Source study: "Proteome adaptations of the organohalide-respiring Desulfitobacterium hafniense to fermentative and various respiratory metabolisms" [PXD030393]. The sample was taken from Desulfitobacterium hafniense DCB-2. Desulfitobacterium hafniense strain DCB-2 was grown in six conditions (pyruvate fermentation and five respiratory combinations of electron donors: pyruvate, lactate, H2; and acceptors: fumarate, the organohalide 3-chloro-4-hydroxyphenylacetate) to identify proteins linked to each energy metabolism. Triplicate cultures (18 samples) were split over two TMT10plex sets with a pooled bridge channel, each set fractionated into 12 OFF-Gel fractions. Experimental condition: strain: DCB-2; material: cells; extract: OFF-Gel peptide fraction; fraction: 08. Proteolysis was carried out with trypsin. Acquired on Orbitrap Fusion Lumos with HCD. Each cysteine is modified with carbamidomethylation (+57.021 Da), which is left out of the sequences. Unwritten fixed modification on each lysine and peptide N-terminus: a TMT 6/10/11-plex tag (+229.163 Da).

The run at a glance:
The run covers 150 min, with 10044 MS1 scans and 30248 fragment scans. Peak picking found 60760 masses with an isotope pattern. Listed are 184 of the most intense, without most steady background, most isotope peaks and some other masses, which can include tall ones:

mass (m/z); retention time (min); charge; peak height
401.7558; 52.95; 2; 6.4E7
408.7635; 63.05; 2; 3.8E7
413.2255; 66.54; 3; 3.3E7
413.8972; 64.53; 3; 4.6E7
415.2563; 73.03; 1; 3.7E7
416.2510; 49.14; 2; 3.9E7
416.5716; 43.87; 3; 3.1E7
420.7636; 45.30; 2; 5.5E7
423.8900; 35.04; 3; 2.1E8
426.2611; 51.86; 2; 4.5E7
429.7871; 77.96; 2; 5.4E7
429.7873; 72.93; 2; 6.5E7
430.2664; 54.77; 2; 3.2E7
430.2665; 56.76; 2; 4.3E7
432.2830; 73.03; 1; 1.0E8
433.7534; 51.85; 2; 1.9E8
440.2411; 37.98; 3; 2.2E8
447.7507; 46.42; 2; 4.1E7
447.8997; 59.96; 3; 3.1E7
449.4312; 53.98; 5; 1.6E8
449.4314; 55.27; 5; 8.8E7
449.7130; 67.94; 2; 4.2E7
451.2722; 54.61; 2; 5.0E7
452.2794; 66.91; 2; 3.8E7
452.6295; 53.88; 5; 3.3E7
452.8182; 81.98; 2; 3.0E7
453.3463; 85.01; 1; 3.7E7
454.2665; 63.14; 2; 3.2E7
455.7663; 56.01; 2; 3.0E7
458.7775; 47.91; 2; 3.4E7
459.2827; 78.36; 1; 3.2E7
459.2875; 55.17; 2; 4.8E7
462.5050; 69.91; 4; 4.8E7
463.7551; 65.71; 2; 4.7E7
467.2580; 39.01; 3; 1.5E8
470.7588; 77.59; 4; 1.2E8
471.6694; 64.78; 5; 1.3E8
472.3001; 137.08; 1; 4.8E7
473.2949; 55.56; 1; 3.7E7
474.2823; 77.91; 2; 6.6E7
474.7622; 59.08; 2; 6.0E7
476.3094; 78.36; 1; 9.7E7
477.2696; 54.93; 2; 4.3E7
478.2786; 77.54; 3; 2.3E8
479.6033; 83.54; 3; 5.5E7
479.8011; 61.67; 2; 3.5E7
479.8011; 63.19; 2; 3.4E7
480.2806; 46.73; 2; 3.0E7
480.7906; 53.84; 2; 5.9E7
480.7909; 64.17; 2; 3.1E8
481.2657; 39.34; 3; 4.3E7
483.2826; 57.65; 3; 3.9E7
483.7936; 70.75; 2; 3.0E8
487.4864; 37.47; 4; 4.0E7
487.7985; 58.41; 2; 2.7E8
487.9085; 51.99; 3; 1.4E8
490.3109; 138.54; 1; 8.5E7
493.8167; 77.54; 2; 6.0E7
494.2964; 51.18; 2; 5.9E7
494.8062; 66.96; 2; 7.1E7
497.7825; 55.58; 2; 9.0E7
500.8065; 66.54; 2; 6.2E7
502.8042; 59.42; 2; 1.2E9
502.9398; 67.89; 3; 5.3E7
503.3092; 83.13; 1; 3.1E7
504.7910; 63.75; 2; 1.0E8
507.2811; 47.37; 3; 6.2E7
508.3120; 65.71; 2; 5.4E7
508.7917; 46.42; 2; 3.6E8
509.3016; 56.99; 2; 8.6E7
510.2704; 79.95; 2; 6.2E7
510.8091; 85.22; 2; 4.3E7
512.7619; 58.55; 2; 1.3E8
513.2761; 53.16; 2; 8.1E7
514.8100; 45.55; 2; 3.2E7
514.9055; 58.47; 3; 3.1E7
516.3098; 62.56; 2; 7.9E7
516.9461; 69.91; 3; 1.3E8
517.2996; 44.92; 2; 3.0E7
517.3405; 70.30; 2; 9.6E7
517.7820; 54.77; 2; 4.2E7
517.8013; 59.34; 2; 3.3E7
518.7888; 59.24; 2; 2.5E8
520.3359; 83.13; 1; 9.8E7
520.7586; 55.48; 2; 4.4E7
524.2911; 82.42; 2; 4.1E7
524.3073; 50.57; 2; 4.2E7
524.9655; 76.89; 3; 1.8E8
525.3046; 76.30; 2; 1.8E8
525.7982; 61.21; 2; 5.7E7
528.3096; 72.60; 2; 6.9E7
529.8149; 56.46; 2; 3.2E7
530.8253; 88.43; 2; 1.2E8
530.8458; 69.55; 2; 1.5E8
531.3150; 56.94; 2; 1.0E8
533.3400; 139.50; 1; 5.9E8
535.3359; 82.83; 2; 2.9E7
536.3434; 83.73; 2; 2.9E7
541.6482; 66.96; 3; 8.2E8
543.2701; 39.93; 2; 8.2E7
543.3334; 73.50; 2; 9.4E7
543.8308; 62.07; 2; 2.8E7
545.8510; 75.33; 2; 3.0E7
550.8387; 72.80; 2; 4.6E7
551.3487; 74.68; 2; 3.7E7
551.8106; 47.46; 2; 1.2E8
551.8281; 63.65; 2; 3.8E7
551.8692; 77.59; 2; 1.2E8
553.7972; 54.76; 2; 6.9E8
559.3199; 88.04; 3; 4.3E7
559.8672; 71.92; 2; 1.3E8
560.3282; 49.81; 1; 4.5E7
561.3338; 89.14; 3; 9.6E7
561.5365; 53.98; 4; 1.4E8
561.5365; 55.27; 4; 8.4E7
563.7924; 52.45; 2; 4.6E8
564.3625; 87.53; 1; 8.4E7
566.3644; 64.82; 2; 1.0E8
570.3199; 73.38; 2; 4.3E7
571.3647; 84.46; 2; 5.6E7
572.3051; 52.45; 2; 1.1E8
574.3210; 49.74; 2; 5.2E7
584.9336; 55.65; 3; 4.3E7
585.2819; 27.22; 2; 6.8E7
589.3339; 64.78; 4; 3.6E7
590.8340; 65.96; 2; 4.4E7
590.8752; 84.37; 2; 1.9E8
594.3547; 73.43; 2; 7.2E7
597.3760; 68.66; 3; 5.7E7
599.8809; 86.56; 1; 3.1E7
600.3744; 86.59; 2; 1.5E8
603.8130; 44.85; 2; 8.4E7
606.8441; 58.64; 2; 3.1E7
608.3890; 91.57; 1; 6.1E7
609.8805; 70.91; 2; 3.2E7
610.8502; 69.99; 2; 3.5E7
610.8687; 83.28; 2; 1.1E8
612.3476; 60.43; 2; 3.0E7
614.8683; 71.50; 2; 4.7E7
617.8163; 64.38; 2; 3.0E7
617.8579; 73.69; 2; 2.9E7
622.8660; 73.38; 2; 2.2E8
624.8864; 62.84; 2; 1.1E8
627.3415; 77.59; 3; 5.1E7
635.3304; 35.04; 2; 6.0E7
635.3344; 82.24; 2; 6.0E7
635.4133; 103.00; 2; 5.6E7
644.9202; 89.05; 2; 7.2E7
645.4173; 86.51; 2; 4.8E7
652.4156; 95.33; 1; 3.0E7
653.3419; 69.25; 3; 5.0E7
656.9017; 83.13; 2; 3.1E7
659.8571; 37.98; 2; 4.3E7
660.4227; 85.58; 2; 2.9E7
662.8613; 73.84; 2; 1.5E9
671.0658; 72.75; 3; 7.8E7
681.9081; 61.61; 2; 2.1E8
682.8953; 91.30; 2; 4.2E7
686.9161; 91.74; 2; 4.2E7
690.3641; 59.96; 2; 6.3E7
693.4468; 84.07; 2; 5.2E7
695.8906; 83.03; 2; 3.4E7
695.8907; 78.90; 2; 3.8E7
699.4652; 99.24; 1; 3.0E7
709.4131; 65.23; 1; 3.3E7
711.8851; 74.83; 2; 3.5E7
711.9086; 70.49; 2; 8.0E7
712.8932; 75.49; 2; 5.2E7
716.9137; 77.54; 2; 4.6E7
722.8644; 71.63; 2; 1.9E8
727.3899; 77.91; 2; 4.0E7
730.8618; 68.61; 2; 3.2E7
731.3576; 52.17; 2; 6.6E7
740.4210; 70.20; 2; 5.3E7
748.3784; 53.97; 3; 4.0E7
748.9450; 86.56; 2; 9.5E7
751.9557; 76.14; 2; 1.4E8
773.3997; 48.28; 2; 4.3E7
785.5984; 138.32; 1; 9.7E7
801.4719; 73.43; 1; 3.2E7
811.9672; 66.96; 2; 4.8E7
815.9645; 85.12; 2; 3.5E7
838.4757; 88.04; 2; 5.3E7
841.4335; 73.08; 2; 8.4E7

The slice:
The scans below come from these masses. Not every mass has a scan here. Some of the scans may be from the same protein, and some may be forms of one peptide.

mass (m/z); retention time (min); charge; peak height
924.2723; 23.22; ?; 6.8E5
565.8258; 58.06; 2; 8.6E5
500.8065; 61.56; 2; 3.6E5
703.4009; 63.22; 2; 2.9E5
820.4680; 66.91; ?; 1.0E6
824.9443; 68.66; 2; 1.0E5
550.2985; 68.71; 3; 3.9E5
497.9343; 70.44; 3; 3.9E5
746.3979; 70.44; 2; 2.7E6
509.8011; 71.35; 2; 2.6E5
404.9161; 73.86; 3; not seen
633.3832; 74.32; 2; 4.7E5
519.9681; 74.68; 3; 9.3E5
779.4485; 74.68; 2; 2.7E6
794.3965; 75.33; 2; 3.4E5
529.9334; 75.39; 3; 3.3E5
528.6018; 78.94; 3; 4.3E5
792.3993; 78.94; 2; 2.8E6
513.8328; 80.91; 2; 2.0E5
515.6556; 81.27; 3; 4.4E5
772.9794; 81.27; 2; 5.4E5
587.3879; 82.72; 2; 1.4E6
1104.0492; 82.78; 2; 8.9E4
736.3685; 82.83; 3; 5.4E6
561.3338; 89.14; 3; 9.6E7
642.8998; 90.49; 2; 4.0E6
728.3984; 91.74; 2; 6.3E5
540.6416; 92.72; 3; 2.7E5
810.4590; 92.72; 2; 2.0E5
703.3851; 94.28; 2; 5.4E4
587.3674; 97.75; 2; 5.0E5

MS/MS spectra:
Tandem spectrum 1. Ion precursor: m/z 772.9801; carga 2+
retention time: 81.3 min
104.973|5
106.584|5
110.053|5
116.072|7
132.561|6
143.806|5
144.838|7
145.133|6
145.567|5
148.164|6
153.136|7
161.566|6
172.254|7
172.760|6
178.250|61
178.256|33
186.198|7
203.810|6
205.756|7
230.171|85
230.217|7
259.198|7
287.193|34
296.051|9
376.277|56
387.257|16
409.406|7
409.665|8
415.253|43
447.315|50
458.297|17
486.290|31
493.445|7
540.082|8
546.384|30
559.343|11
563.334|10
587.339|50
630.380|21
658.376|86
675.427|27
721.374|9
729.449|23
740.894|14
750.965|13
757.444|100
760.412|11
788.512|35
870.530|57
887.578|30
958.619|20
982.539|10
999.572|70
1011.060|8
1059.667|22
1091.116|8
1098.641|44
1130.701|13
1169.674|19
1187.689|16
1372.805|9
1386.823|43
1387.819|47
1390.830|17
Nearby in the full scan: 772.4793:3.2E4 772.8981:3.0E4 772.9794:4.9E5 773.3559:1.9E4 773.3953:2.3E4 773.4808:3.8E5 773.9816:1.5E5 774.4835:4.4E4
Annotation:
mz,ion
230.171,tag ion
259.198,a1
287.193,b1
376.277,y1
387.257,a2
415.253,b2
447.315,y2
458.297,a3
486.290,b3
546.384,y3
559.343,a4
587.339,b4
630.380,a5
658.376,b5
675.427,y4
729.449,a6
757.444,b6
788.512,y5
870.530,b7
887.578,y6
958.619,y7
982.539,b8-NH3
999.572,b8
1059.667,y8
1098.641,b9
1130.701,y9
1169.674,b10
Proposed peptides:
1. GQATAVIEVAK, high, 99%
From: IMP dehydrogenase (Dhaf_3214, B8G1I1)

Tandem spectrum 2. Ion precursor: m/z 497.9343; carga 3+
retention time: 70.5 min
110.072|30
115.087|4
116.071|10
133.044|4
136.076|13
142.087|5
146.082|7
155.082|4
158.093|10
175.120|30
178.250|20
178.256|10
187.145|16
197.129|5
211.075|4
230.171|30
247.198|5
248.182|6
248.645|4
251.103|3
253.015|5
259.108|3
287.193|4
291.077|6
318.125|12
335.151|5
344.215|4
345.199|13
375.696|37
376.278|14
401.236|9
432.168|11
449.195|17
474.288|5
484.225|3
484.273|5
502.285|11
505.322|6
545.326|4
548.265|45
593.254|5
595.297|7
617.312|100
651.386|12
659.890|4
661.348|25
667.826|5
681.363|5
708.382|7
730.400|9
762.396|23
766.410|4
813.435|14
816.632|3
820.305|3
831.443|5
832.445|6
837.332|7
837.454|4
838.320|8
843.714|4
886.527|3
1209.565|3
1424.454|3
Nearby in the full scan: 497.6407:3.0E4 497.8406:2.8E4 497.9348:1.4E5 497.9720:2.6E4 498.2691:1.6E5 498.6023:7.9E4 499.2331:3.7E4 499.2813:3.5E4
Annotation:
mz,ion
133.044,imm C(cam)
158.093,y1-NH3
175.120,y1
230.171,tag ion
287.193,b1
318.125,y2-NH3
335.151,y2
401.236,b2
432.168,y3-NH3
449.195,y3
474.288,a3
484.273,b3-H2O
502.285,b3
548.265,y4
617.312,b4
661.348,y5
730.400,b5
762.396,y6
813.435,b6-H2O
831.443,b6
Proposed peptides:
1. GNTDITIVNCR, high, 99%
From: ATP-dependent endonuclease of the OLD family-like protein (Dhaf_4449, B8FVQ2)

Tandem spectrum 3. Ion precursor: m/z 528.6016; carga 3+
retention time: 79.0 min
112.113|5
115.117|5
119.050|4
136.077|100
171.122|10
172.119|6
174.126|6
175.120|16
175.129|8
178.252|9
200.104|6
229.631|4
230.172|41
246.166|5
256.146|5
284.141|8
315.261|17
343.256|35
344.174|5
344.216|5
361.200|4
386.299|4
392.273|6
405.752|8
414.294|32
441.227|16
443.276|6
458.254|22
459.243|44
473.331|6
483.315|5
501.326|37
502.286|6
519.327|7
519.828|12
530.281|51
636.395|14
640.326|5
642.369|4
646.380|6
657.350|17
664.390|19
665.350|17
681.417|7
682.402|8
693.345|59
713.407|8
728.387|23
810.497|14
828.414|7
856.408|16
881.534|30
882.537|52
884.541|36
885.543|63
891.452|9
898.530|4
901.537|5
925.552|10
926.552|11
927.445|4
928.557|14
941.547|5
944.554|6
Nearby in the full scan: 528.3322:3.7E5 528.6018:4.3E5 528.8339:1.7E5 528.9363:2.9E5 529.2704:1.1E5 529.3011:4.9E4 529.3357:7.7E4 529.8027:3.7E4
Annotation:
mz,ion
136.077,imm Y
175.120,y1
229.631,y3++
230.172,tag ion
344.174,y2-NH3
344.216,b1
361.200,y2
441.227,b2-H2O
458.254,y3
459.243,b2
502.286,a3
530.281,b3
640.326,y5-NH3
657.350,y5
665.350,a4
693.345,b4
728.387,y6
828.414,a5
856.408,b5
891.452,y7
927.445,b6
Proposed peptides:
1. NDAYYAQAPWR, high, 99%
From: Oxidoreductase domain protein (Dhaf_4503, B8FWK6)

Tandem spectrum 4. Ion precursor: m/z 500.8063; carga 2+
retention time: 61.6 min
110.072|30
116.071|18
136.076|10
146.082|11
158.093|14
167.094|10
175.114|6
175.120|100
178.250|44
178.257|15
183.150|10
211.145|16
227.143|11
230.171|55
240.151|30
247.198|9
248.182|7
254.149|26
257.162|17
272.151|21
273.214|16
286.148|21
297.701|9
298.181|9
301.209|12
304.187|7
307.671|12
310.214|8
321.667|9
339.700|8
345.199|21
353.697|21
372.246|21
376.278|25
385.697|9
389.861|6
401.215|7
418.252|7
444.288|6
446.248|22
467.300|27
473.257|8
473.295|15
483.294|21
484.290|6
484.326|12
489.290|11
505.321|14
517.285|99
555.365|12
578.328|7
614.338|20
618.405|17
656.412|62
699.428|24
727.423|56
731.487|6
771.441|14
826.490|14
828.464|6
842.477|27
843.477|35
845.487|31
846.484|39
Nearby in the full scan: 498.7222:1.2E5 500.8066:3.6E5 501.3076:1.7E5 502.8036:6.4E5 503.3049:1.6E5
Annotation:
mz,ion
158.093,y1-NH3
175.120,y1
230.171,tag ion
257.162,y2-NH3
310.214,internal PLV
345.199,b1
418.252,a2
446.248,b2
467.300,y4-NH3
484.326,y4
489.290,a3
517.285,b3
555.365,y5
614.338,b4
656.412,y6
699.428,a5
727.423,b5
826.490,b6
Proposed peptides:
1. DTAPLVR, high, 99%
From: Radical SAM domain protein (Dhaf_2681, B8FW95)

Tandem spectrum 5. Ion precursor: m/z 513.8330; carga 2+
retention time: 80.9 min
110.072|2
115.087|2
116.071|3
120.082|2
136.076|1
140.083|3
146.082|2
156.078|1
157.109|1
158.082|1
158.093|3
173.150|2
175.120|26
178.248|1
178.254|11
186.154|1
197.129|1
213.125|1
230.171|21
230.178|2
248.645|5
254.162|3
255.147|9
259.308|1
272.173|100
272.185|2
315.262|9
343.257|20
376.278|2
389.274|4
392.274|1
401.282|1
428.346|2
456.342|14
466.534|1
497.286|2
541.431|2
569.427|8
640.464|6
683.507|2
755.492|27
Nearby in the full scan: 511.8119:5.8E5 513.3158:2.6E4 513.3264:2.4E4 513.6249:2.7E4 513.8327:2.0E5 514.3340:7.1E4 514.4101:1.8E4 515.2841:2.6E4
Annotation:
mz,ion
157.109,y1-H2O
158.093,y1-NH3
175.120,y1
230.171,tag ion
254.162,y2-H2O
255.147,y2-NH3
272.173,y2
315.262,a1
343.257,b1
428.346,a2
456.342,b2
541.431,a3
569.427,b3
640.464,b4
755.492,b5
Proposed peptides:
1. IIIADPR, high, 98%
From: Nitrate reductase (napA, B8G227)

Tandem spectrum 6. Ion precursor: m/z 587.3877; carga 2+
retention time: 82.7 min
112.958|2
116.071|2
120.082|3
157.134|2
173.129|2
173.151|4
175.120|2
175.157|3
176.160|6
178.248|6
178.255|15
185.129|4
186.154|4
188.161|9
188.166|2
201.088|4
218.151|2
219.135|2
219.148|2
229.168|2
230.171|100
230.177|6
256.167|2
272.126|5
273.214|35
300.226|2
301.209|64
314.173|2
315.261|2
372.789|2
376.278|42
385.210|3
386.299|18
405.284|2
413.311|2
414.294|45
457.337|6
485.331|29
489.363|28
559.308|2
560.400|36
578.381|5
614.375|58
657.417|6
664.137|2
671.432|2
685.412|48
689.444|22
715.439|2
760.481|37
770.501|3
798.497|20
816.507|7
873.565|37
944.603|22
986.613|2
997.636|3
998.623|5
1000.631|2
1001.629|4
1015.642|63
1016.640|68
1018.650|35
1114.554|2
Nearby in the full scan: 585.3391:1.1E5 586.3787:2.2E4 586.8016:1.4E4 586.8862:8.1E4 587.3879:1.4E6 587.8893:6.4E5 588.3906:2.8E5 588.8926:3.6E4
Annotation:
mz,ion
157.134,internal LA-CO
185.129,internal LA
201.088,internal AE
230.171,tag ion
272.126,internal AEA
273.214,a1
301.209,b1
314.173,internal LAE
376.278,y1
385.210,internal LAEA
386.299,a2
414.294,b2
457.337,a3
485.331,b3
489.363,y2
560.400,y3
578.381,p-H2O++
614.375,b4
657.417,a5
671.432,y4-H2O
685.412,b5
689.444,y4
760.481,y5
770.501,a6
798.497,b6
873.565,y6
Proposed peptides:
1. ALAEALK, high, 99%
From: Flotillin-like protein FloA (floA, B8FYJ9)

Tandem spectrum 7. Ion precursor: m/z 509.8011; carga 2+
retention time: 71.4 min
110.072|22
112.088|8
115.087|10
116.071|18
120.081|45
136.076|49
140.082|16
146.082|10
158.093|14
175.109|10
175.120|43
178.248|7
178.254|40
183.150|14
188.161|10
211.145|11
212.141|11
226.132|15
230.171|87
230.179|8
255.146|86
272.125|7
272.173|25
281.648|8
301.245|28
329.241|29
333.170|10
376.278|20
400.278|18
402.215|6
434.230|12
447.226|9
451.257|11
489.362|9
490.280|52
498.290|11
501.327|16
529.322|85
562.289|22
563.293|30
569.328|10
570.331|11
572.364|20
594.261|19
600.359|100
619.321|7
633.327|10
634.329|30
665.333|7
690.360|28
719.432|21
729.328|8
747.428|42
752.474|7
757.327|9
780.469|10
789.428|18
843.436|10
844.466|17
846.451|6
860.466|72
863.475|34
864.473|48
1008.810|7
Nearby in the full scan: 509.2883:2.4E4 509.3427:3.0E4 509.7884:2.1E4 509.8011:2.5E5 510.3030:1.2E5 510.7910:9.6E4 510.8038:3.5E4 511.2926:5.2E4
Annotation:
mz,ion
112.088,imm R-NH3
120.081,imm F
158.093,y1-NH3
175.120,y1
230.171,tag ion
255.146,y2-NH3
272.125,internal AEA
272.173,y2
301.245,a1
329.241,b1
400.278,b2
402.215,y3-NH3
490.280,y4
501.327,a3
529.322,b3
572.364,a4
600.359,b4
619.321,y5
690.360,y6
719.432,a5
747.428,b5
Proposed peptides:
1. VAEAFPR, high, 99%
From: Xylose isomerase domain protein TIM barrel (Dhaf_4027, B8FT21)

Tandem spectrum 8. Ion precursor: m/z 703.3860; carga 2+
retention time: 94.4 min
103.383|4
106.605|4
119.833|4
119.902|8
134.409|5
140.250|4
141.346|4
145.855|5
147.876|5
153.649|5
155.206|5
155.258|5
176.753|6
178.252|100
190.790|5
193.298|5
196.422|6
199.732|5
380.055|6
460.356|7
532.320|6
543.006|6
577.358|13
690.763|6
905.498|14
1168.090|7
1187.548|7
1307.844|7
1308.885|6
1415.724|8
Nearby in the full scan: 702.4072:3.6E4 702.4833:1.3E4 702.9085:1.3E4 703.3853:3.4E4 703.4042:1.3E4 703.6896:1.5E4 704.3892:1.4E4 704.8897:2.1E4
Annotation: none made
Proposed peptides: not identified

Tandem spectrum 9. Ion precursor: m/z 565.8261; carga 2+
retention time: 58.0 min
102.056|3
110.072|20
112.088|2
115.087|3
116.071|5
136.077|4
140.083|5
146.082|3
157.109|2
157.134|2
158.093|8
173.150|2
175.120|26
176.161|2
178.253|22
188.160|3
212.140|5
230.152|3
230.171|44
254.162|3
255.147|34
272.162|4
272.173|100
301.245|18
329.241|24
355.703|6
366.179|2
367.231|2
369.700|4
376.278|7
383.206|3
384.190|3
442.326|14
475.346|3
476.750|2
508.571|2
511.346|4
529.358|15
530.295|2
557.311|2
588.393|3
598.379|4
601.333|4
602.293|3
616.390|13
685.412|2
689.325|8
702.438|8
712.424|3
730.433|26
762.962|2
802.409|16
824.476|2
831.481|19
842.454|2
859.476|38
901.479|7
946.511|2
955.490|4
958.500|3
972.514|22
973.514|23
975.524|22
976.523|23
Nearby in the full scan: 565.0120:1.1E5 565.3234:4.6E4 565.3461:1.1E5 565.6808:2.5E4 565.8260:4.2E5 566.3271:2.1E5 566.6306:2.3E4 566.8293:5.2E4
Annotation:
mz,ion
102.056,imm E
112.088,imm R-NH3
157.109,y1-H2O
158.093,y1-NH3
175.120,y1
230.171,tag ion
254.162,y2-H2O
255.147,y2-NH3
272.173,y2
301.245,a1
329.241,b1
383.206,y3-H2O
384.190,y3-NH3
442.326,b2
511.346,b3-H2O
529.358,b3
557.311,p-NH3++
588.393,a4
598.379,b4-H2O
602.293,y5
616.390,b4
689.325,y6
702.438,a5
712.424,b5-H2O
730.433,b5
802.409,y7
831.481,a6
842.454,b6-NH3
859.476,b6
Proposed peptides:
1. VLSSNEPR, high, 99%
From: ATP-dependent endonuclease of the OLD family-like protein (Dhaf_4449, B8FVQ2)

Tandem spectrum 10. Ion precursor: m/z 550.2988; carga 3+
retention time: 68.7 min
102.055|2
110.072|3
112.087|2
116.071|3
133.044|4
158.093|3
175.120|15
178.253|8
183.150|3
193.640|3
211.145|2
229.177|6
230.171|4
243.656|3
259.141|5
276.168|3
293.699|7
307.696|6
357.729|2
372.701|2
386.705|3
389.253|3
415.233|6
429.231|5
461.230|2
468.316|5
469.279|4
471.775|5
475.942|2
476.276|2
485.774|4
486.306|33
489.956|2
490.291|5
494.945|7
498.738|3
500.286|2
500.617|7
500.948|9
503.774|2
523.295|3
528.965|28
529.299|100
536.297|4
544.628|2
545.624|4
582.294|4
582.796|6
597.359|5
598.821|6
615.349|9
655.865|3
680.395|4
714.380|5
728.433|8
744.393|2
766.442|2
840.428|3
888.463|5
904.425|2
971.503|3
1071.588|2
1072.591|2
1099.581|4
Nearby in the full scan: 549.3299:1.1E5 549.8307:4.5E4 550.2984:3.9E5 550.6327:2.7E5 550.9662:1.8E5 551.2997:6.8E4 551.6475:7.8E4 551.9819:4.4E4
Annotation:
mz,ion
102.055,imm E
112.087,imm R-NH3
133.044,imm C(cam)
158.093,y1-NH3
175.120,y1
193.640,b1++
230.171,tag ion
243.656,y4++
259.141,y2-NH3
276.168,y2
307.696,b3++
372.701,b4-NH3++
389.253,y3
461.230,b5++
468.316,b2-NH3
469.279,y4-NH3
486.306,y4
528.965,p-CH4SO+++
582.294,b7++
597.359,b3-NH3
615.349,y5
728.433,y6
744.393,b4-NH3
888.463,y7
904.425,b5-NH3
971.503,y8-CH4SO
1099.581,b7-CH4SO
Proposed peptides:
1. RVEM[Oxidation]CLEPLTR, high, 99%
From: ATP phosphoribosyltransferase regulatory subunit (hisZ, B8FP16)

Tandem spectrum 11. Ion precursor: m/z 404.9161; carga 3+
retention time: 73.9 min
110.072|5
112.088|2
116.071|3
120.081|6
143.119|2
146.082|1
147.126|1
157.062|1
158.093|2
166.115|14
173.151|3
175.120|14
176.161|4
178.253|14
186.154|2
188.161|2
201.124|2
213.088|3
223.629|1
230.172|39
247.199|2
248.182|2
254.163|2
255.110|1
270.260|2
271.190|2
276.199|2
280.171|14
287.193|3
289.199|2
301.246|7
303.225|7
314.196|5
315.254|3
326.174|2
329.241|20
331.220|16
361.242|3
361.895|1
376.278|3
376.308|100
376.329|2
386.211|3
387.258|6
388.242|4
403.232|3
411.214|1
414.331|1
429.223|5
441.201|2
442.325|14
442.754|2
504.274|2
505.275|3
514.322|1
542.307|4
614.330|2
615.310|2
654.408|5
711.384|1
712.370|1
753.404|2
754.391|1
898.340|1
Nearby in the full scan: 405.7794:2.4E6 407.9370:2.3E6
Annotation:
mz,ion
112.088,imm R-NH3
158.093,y1-NH3
166.115,y2++
175.120,y1
223.629,y3++
230.172,tag ion
280.171,y4++
301.246,a1
314.196,y2-NH3
326.174,internal LPD
329.241,b1
331.220,y2
386.211,y6++
414.331,a2
429.223,y3-NH3
441.201,internal PDLD
442.325,b2
442.754,y7++
542.307,y4-NH3
654.408,b4
753.404,y6-H2O
754.391,y6-NH3
Proposed peptides:
1. VLPDLDRR, high, 99%
From: Prokaryotic membrane lipoprotein lipid attachment site profile (Dhaf_1643, B8FPG4)

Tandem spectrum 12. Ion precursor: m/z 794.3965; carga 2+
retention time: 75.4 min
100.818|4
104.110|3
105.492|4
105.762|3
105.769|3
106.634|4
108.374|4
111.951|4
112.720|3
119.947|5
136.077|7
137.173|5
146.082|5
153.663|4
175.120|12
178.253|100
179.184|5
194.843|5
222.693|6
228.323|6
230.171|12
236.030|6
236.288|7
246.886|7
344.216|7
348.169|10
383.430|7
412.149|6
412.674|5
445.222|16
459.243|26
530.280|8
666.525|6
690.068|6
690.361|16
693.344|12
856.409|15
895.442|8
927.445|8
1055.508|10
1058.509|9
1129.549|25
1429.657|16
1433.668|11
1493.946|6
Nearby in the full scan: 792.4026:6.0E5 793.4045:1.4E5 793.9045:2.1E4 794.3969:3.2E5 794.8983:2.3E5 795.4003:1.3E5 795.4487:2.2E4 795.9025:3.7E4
Compared with scan 3, the neutral mass is about 4.00 Da heavier. Recurring here: that scan's b1, b2, b3, b4, b5, b6 and y1. Shifted by that mass: that scan's y7 to 895.442.
Annotation:
mz,ion
136.077,imm Y
175.120,y1
230.171,tag ion
344.216,b1
348.169,y2-NH3
445.222,y3-NH3
459.243,b2
530.280,b3
693.344,b4
856.409,b5
895.442,y7
927.445,b6
1055.508,b7
1058.509,y8
1129.549,y9
Proposed peptides:
1. NDAYYAQAPW[Trp->Kynurenin]R, fairly high, 90%
From: Oxidoreductase domain protein (Dhaf_4503, B8FWK6)

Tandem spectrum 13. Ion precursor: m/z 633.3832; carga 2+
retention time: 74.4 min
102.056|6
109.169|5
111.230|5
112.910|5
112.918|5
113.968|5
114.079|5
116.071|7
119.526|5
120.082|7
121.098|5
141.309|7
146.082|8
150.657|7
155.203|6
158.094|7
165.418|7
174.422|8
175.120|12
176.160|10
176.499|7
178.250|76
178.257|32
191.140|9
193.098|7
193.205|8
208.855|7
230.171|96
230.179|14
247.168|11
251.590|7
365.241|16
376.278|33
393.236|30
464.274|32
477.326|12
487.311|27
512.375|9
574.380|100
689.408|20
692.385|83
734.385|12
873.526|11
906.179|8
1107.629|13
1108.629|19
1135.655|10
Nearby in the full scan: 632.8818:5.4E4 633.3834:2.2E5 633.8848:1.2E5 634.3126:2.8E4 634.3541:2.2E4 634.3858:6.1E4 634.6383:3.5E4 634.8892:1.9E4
Annotation:
mz,ion
230.171,tag ion
365.241,a1
376.278,y1
393.236,b1
464.274,b2
477.326,y2
574.380,y3
689.408,y4
692.385,b4
873.526,y6
Proposed peptides:
1. YAIDPTK, high, 99%
From: dTDP-glucose 4,6-dehydratase (Dhaf_4468, B8FVR9)

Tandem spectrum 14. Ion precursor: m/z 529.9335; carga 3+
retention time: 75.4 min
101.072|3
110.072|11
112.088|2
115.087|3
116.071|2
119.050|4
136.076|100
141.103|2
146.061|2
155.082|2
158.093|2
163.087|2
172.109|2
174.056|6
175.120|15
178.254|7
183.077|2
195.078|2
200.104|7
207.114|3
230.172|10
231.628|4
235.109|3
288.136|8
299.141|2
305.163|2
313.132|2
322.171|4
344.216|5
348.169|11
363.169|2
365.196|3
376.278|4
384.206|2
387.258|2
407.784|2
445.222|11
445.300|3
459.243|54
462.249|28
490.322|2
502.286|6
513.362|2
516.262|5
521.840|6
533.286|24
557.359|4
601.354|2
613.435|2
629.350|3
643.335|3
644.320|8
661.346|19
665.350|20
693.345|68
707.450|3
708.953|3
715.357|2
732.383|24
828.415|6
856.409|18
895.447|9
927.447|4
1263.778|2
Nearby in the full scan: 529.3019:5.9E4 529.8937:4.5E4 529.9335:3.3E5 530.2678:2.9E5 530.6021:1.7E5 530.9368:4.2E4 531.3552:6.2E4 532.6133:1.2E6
Same neutral mass as scan 12, in a different charge state and at about the same time. The peaks in common include scan 12's b1, b2, b4, b5, b6, y1 and y7.
Annotation:
mz,ion
101.072,imm Q
112.088,imm R-NH3
136.076,imm Y
158.093,y1-NH3
172.109,internal AQ-CO
175.120,y1
200.104,internal AQ
207.114,internal AY-CO
230.172,tag ion
231.628,y3++
235.109,internal AY
288.136,internal PW[Trp->Kynurenin]
344.216,b1
348.169,y2-NH3
363.169,internal YAQ
365.196,y2
445.222,y3-NH3
459.243,b2
462.249,y3
502.286,a3
516.262,y4-NH3
533.286,y4
644.320,y5-NH3
661.346,y5
665.350,a4
693.345,b4
715.357,y6-NH3
732.383,y6
828.415,a5
856.409,b5
895.447,y7
927.447,b6
Proposed peptides:
1. NDAYYAQAPW[Trp->Kynurenin]R, fairly high, 90%
From: Oxidoreductase domain protein (Dhaf_4503, B8FWK6)

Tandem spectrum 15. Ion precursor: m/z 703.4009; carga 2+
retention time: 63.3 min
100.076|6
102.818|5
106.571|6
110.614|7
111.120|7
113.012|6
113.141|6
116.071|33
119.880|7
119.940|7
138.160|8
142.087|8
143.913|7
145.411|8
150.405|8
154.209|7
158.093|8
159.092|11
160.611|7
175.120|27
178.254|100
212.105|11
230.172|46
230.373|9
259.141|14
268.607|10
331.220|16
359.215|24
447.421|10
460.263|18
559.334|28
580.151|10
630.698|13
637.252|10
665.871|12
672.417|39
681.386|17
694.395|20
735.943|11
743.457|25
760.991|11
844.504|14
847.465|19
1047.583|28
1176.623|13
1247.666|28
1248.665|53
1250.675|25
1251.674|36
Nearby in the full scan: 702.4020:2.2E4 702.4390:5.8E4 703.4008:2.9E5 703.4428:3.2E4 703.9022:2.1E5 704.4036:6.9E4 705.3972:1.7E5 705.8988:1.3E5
Annotation:
mz,ion
158.093,y1-NH3
175.120,y1
230.172,tag ion
259.141,y2-NH3
331.220,a1
359.215,b1
460.263,b2
559.334,b3
672.417,b4
694.395,p-H2O++
743.457,b5
844.504,b6
847.465,y8
1047.583,y10
Proposed peptides:
1. ETVLATNTATR, high, 99%
From: Putative cell wall binding repeat 2-containing protein (Dhaf_1321, B8G259)

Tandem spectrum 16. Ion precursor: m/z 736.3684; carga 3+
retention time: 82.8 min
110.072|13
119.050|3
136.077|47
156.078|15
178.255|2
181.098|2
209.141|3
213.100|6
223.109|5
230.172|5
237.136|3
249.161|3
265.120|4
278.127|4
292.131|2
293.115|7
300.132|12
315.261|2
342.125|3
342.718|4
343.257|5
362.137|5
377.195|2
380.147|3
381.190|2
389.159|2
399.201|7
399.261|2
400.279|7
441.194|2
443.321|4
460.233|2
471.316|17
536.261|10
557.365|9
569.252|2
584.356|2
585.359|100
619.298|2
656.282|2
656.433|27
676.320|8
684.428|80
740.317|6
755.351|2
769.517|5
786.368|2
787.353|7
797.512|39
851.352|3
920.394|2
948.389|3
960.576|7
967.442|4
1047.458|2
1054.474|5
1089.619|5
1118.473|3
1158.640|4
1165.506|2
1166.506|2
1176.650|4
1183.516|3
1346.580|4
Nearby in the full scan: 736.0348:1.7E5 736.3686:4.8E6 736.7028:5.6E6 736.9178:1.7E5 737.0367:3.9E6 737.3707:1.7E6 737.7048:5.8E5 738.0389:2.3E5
Annotation:
mz,ion
110.072,imm H
136.077,imm Y
156.078,y1
209.141,internal HV-CO
213.100,y2
230.172,tag ion
237.136,internal HV
265.120,internal YE-CO
292.131,internal YQ
293.115,internal YE
300.132,y3
315.261,a1
342.125,internal GM[Oxidation]H
343.257,b1
362.137,internal YES-H2O
380.147,internal YES
381.190,y4-H2O
399.201,y4
400.279,b2
441.194,internal GM[Oxidation]HV
443.321,a3
471.316,b3
536.261,y5
557.365,a4
585.359,b4
619.298,y6-CH4SO
656.433,a5
676.320,y7-CH4SO
684.428,b5
740.317,y7
769.517,a6
797.512,b6
851.352,y8-NH3
960.576,b7
967.442,y9-CH4SO
1054.474,y10-CH4SO
1089.619,b8
1118.473,y10
1158.640,b9-H2O
1176.650,b9
1183.516,y11-CH4SO
1346.580,y12-CH4SO
Proposed peptides:
1. LGANVIYESYQGM[Oxidation]HVSGH, high, 98%
From: Ribonuclease J (rnj, B8FQY7)

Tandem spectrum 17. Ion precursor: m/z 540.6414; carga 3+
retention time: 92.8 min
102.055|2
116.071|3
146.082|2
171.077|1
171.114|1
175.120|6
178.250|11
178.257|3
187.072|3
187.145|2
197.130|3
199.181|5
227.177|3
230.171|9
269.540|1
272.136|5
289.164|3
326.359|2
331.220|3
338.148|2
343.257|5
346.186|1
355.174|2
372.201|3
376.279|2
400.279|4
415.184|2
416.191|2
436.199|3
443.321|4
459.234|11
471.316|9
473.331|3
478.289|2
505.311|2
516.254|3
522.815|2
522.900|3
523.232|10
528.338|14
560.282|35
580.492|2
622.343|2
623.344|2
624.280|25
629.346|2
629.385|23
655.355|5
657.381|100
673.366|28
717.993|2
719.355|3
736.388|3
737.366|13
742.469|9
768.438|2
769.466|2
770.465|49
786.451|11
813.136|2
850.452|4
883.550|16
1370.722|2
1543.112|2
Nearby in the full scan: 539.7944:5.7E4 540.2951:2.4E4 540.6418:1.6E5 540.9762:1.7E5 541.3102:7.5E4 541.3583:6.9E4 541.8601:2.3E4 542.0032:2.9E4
Annotation:
mz,ion
102.055,imm E
175.120,y1
187.072,internal GE
199.181,internal IL-CO
227.177,internal IL
230.171,tag ion
272.136,y2-NH3
289.164,y2
343.257,b1
372.201,y3-CH4SO
400.279,b2
436.199,y3
443.321,a3
459.234,y4-CH4SO
471.316,b3
523.232,y4
528.338,b4
560.282,y5-CH4SO
624.280,y5
629.385,a5
657.381,b5
673.366,y6-CH4SO
719.355,y6-H2O
737.366,y6
742.469,a6
770.465,b6
786.451,y7-CH4SO
850.452,y7
883.550,b7
Proposed peptides:
1. LGAGEILLTSM[Oxidation]NR, high, 99%
From: Imidazole glycerol phosphate synthase subunit HisF (hisF, B8FP24)

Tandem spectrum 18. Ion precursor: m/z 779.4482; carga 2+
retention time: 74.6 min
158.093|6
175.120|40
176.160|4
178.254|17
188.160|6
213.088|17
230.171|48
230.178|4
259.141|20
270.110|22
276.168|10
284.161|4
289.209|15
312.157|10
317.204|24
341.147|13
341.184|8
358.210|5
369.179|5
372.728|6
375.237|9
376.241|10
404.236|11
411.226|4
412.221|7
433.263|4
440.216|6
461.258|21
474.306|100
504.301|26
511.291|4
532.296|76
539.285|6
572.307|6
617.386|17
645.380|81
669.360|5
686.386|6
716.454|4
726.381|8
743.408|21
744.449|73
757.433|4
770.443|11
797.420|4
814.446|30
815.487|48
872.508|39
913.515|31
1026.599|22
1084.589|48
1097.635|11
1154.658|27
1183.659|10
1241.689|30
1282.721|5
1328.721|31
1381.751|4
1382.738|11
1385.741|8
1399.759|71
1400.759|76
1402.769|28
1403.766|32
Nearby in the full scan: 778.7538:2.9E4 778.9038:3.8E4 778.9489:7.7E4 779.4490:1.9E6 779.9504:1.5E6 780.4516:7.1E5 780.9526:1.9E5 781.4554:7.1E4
Annotation:
mz,ion
158.093,y1-NH3
175.120,y1
213.088,internal PD
230.171,tag ion
259.141,y2-NH3
270.110,internal GPD
276.168,y2
289.209,a1
312.157,internal PDV
317.204,b1
341.147,internal AGPD
358.210,y3-NH3
369.179,internal GPDV
375.237,y3
376.241,a2
404.236,b2
411.226,internal PDVV
433.263,a3
461.258,b3
474.306,y4
504.301,a4
532.296,b4
572.307,y5-NH3
617.386,a5
645.380,b5
669.360,y6-NH3
686.386,y6
716.454,a6
726.381,y7-NH3
743.408,y7
744.449,b6
770.443,p-H2O++
797.420,y8-NH3
814.446,y8
815.487,b7
872.508,b8
913.515,y9
1026.599,y10
1084.589,b10
1097.635,y11
1154.658,y12
1183.659,b11
1241.689,y13
1282.721,b12
Proposed peptides:
1. SSGAIVAGPDVVTR, high, 99%
From: Ribonuclease J (rnj, B8FQY7)

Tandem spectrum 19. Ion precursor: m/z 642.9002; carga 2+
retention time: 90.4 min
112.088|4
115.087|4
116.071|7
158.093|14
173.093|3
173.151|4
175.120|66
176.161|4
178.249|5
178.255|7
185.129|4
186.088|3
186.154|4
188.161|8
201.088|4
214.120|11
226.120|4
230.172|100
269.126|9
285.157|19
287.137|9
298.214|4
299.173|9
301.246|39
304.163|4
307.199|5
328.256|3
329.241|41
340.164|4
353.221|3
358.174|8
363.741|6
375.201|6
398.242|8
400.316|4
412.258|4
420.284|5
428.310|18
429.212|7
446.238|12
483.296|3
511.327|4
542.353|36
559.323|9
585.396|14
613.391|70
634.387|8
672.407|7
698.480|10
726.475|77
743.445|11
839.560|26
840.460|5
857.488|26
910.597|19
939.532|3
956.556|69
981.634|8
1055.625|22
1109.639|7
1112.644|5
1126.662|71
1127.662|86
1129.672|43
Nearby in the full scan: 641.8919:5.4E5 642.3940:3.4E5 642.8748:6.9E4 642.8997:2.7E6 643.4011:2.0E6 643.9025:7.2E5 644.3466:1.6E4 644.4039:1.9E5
Annotation:
mz,ion
112.088,imm R-NH3
158.093,y1-NH3
173.093,internal AE-CO
175.120,y1
185.129,internal AL
186.088,internal NA
201.088,internal AE
214.120,internal VN
230.172,tag ion
285.157,internal VNA
287.137,y2-NH3
298.214,internal ALI
299.173,internal NAL
301.246,a1
304.163,y2
329.241,b1
358.174,y3-NH3
375.201,y3
398.242,internal VNAL
400.316,a2
412.258,internal NALI
428.310,b2
429.212,y4-NH3
446.238,y4
542.353,b3
559.323,y5
585.396,a4
613.391,b4
634.387,p-NH3++
672.407,y6
698.480,a5
726.475,b5
743.445,y7
839.560,b6
840.460,y8-NH3
857.488,y8
910.597,b7
939.532,y9-NH3
956.556,y9
981.634,b8
Proposed peptides:
1. VVNALIAAER, high, 99%
From: Flotillin-like protein FloA (floA, B8FYJ9)

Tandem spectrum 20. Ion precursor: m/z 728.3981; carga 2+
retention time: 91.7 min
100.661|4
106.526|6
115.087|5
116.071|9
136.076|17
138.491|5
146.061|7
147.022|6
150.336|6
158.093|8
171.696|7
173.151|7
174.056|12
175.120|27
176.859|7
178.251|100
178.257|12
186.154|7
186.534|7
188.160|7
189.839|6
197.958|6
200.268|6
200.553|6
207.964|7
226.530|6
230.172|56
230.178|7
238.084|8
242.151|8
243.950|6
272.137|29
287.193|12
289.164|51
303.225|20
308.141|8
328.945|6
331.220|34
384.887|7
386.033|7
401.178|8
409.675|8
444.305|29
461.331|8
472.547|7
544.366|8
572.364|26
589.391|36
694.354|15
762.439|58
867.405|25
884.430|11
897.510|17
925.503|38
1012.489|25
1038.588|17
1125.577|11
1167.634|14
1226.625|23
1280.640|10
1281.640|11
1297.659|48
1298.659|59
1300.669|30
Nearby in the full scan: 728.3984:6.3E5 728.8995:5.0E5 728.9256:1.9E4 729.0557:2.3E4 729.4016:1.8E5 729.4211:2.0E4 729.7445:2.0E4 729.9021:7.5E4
Annotation:
mz,ion
136.076,imm Y
158.093,y1-NH3
175.120,y1
230.172,tag ion
242.151,internal IQ
272.137,y2-NH3
289.164,y2
303.225,a1
331.220,b1
401.178,y3-NH3
444.305,b2
544.366,a3
572.364,b3
694.354,y5
762.439,b4
867.405,y6-NH3
884.430,y6
897.510,a5
925.503,b5
1012.489,y7
1038.588,b6
1125.577,y8
1167.634,b7
Proposed peptides:
1. TIQW[Trp->Kynurenin]YLENR, fairly high, 90%
From: dTDP-glucose 4,6-dehydratase (Dhaf_4468, B8FVR9)

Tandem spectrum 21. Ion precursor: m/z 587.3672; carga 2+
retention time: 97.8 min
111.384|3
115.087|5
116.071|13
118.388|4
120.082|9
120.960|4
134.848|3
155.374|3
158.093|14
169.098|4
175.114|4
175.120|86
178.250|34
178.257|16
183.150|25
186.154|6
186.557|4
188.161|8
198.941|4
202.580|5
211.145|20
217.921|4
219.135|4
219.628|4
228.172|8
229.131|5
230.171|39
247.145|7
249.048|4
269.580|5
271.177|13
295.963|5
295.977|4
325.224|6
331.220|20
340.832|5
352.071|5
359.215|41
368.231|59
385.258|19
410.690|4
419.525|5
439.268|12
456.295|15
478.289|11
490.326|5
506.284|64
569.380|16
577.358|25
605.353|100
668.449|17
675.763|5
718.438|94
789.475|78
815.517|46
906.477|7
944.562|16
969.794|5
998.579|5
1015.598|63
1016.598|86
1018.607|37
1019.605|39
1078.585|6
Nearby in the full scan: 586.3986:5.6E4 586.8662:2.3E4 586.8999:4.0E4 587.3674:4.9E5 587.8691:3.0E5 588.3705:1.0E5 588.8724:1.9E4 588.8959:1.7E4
Annotation:
mz,ion
120.082,imm F
158.093,y1-NH3
169.098,internal AP
175.120,y1
183.150,internal PL-CO
211.145,internal PL
230.171,tag ion
247.145,internal FV
271.177,y2-NH3
331.220,a1
359.215,b1
368.231,y3-NH3
385.258,y3
439.268,y4-NH3
456.295,y4
478.289,a2
506.284,b2
569.380,y5
577.358,a3
605.353,b3
668.449,y6
718.438,b4
789.475,b5
815.517,y7
Proposed peptides:
1. EFVLAPLR, high, 99%
From: 2-amino-4-hydroxy-6-hydroxymethyldihydropteridine diphosphokinase (Dhaf_0153, B8FZD8)

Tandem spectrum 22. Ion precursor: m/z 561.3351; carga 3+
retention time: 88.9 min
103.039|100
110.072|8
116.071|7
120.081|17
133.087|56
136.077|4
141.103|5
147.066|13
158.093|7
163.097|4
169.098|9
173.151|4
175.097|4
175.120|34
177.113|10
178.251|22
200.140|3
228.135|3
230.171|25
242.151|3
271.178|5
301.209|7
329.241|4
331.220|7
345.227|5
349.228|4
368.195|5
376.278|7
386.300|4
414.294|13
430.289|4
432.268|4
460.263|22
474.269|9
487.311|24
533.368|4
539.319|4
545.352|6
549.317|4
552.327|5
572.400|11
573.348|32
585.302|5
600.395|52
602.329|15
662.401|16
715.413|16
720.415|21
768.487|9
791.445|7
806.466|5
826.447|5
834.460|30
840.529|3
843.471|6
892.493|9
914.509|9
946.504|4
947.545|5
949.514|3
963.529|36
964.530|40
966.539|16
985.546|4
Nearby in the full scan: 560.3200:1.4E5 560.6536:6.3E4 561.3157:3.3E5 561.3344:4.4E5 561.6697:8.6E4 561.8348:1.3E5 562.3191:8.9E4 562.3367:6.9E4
Annotation:
mz,ion
158.093,y1-NH3
175.120,y1
230.171,tag ion
329.241,b1
345.227,y3
368.195,internal PAAQ
430.289,b2
474.269,y4
487.311,b3
572.400,a4
585.302,y5-NH3
600.395,b4
602.329,y5
715.413,y6
768.487,b6
826.447,y7-NH3
843.471,y7
914.509,y8
985.546,y9
Proposed peptides:
1. VTGLPAAQIQEVAR, high, 99%
From: Nitrate reductase (napA, B8G227)

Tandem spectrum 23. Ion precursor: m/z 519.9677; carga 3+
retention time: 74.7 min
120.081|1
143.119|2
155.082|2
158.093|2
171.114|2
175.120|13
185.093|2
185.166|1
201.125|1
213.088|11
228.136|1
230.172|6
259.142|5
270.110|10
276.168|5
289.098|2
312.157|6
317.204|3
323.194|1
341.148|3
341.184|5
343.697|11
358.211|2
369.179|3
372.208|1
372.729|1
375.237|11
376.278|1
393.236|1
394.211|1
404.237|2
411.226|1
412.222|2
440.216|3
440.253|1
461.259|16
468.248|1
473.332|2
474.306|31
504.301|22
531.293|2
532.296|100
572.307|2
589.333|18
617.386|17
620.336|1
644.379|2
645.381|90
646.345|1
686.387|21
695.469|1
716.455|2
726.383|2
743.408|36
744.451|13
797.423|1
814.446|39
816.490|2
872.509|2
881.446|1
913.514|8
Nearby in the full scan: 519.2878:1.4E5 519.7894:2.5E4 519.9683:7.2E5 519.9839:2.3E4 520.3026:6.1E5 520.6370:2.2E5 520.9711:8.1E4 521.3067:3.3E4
The same neutral mass as scan 18, in a different charge state and at about the same time. Shared peaks include scan 18's y1, y2, y3, y4, y6, y7, y8 and y9.
Annotation:
mz,ion
143.119,internal VA-CO
155.082,internal GP
158.093,y1-NH3
171.114,internal VA
175.120,y1
185.093,internal PD-CO
201.125,internal VT
213.088,internal PD
228.136,internal VAG
230.172,tag ion
259.142,y2-NH3
270.110,internal GPD
276.168,y2
312.157,internal PDV
317.204,b1
341.148,internal AGPD
343.697,y6++
358.211,y3-NH3
369.179,internal GPDV
372.208,y7++
375.237,y3
404.237,b2
411.226,internal PDVV
461.259,b3
474.306,y4
504.301,a4
532.296,b4
572.307,y5-NH3
589.333,y5
617.386,a5
645.381,b5
686.387,y6
716.455,a6
726.383,y7-NH3
743.408,y7
744.451,b6
797.423,y8-NH3
814.446,y8
872.509,b8
913.514,y9
Proposed peptides:
1. SSGAIVAGPDVVTR, high, 99%
From: Ribonuclease J (rnj, B8FQY7)

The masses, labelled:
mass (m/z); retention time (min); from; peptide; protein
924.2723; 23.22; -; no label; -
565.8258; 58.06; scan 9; VLSSNEPR; ATP-dependent endonuclease of the OLD family-like protein (B8FVQ2)
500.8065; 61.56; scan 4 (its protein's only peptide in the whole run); DTAPLVR; Radical SAM domain protein (B8FW95) (rests on one peptide)
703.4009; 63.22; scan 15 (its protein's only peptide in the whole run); ETVLATNTATR; Putative cell wall binding repeat 2-containing protein (B8G259) (rests on one peptide)
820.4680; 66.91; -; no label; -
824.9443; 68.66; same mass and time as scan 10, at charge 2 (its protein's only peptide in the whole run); RVEM[Oxidation]CLEPLTR; hisZ (rests on one peptide)
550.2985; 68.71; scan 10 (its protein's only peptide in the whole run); RVEM[Oxidation]CLEPLTR; hisZ (rests on one peptide)
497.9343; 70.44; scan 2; GNTDITIVNCR; ATP-dependent endonuclease of the OLD family-like protein (B8FVQ2)
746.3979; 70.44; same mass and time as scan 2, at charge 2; GNTDITIVNCR; ATP-dependent endonuclease of the OLD family-like protein (B8FVQ2)
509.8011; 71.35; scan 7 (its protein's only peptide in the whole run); VAEAFPR; Xylose isomerase domain protein TIM barrel (B8FT21) (rests on one peptide)
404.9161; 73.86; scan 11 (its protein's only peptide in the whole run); VLPDLDRR; Prokaryotic membrane lipoprotein lipid attachment site profile (B8FPG4) (rests on one peptide)
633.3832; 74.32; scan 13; YAIDPTK; dTDP-glucose 4,6-dehydratase (B8FVR9)
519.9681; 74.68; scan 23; SSGAIVAGPDVVTR; rnj
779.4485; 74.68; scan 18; SSGAIVAGPDVVTR; rnj
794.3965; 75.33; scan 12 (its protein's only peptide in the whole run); NDAYYAQAPW[Trp->Kynurenin]R; Oxidoreductase domain protein (B8FWK6) (rests on one peptide)
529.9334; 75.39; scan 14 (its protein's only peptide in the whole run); NDAYYAQAPW[Trp->Kynurenin]R; Oxidoreductase domain protein (B8FWK6) (rests on one peptide)
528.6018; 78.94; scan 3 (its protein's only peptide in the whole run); NDAYYAQAPWR; Oxidoreductase domain protein (B8FWK6) (rests on one peptide)
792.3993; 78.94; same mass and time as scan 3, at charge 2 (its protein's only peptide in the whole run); NDAYYAQAPWR; Oxidoreductase domain protein (B8FWK6) (rests on one peptide)
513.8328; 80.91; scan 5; IIIADPR; napA
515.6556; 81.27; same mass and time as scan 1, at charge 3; GQATAVIEVAK; IMP dehydrogenase (B8G1I1)
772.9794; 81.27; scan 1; GQATAVIEVAK; IMP dehydrogenase (B8G1I1)
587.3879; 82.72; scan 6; ALAEALK; floA
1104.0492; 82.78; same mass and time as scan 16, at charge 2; LGANVIYESYQGM[Oxidation]HVSGH; rnj
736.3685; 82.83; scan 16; LGANVIYESYQGM[Oxidation]HVSGH; rnj
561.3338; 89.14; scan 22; VTGLPAAQIQEVAR; napA
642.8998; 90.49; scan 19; VVNALIAAER; floA
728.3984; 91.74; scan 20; TIQW[Trp->Kynurenin]YLENR; dTDP-glucose 4,6-dehydratase (B8FVR9)
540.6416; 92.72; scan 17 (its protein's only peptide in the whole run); LGAGEILLTSM[Oxidation]NR; hisF (rests on one peptide)
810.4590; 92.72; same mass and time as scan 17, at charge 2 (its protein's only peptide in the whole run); LGAGEILLTSM[Oxidation]NR; hisF (rests on one peptide)
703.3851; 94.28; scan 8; no label; -
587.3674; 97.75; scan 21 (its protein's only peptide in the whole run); EFVLAPLR; 2-amino-4-hydroxy-6-hydroxymethyldihydropteridine diphosphokinase (B8FZD8) (rests on one peptide)

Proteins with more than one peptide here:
- Scans 2 and 9: 2 peptides of ATP-dependent endonuclease of the OLD family-like protein (Dhaf_4449, B8FVQ2). These scans cover residues 285-292 and 410-420 of its 564 residues.
- Scans 5 and 22: 2 peptides of Nitrate reductase (napA, B8G227). These scans cover residues 241-247 and 321-334 of its 758 residues.
- Scans 6 and 19: 2 peptides of Flotillin-like protein FloA (floA, B8FYJ9). These scans cover residues 93-102 and 288-294 of its 333 residues.
- Scans 13 and 20: 2 peptides of dTDP-glucose 4,6-dehydratase (Dhaf_4468, B8FVR9). These scans cover residues 281-287 and 307-315 of its 337 residues.
- Scans 16, 18 and 23: 2 peptides of Ribonuclease J (rnj, B8FQY7). These scans cover residues 349-366 and 474-487 of its 554 residues.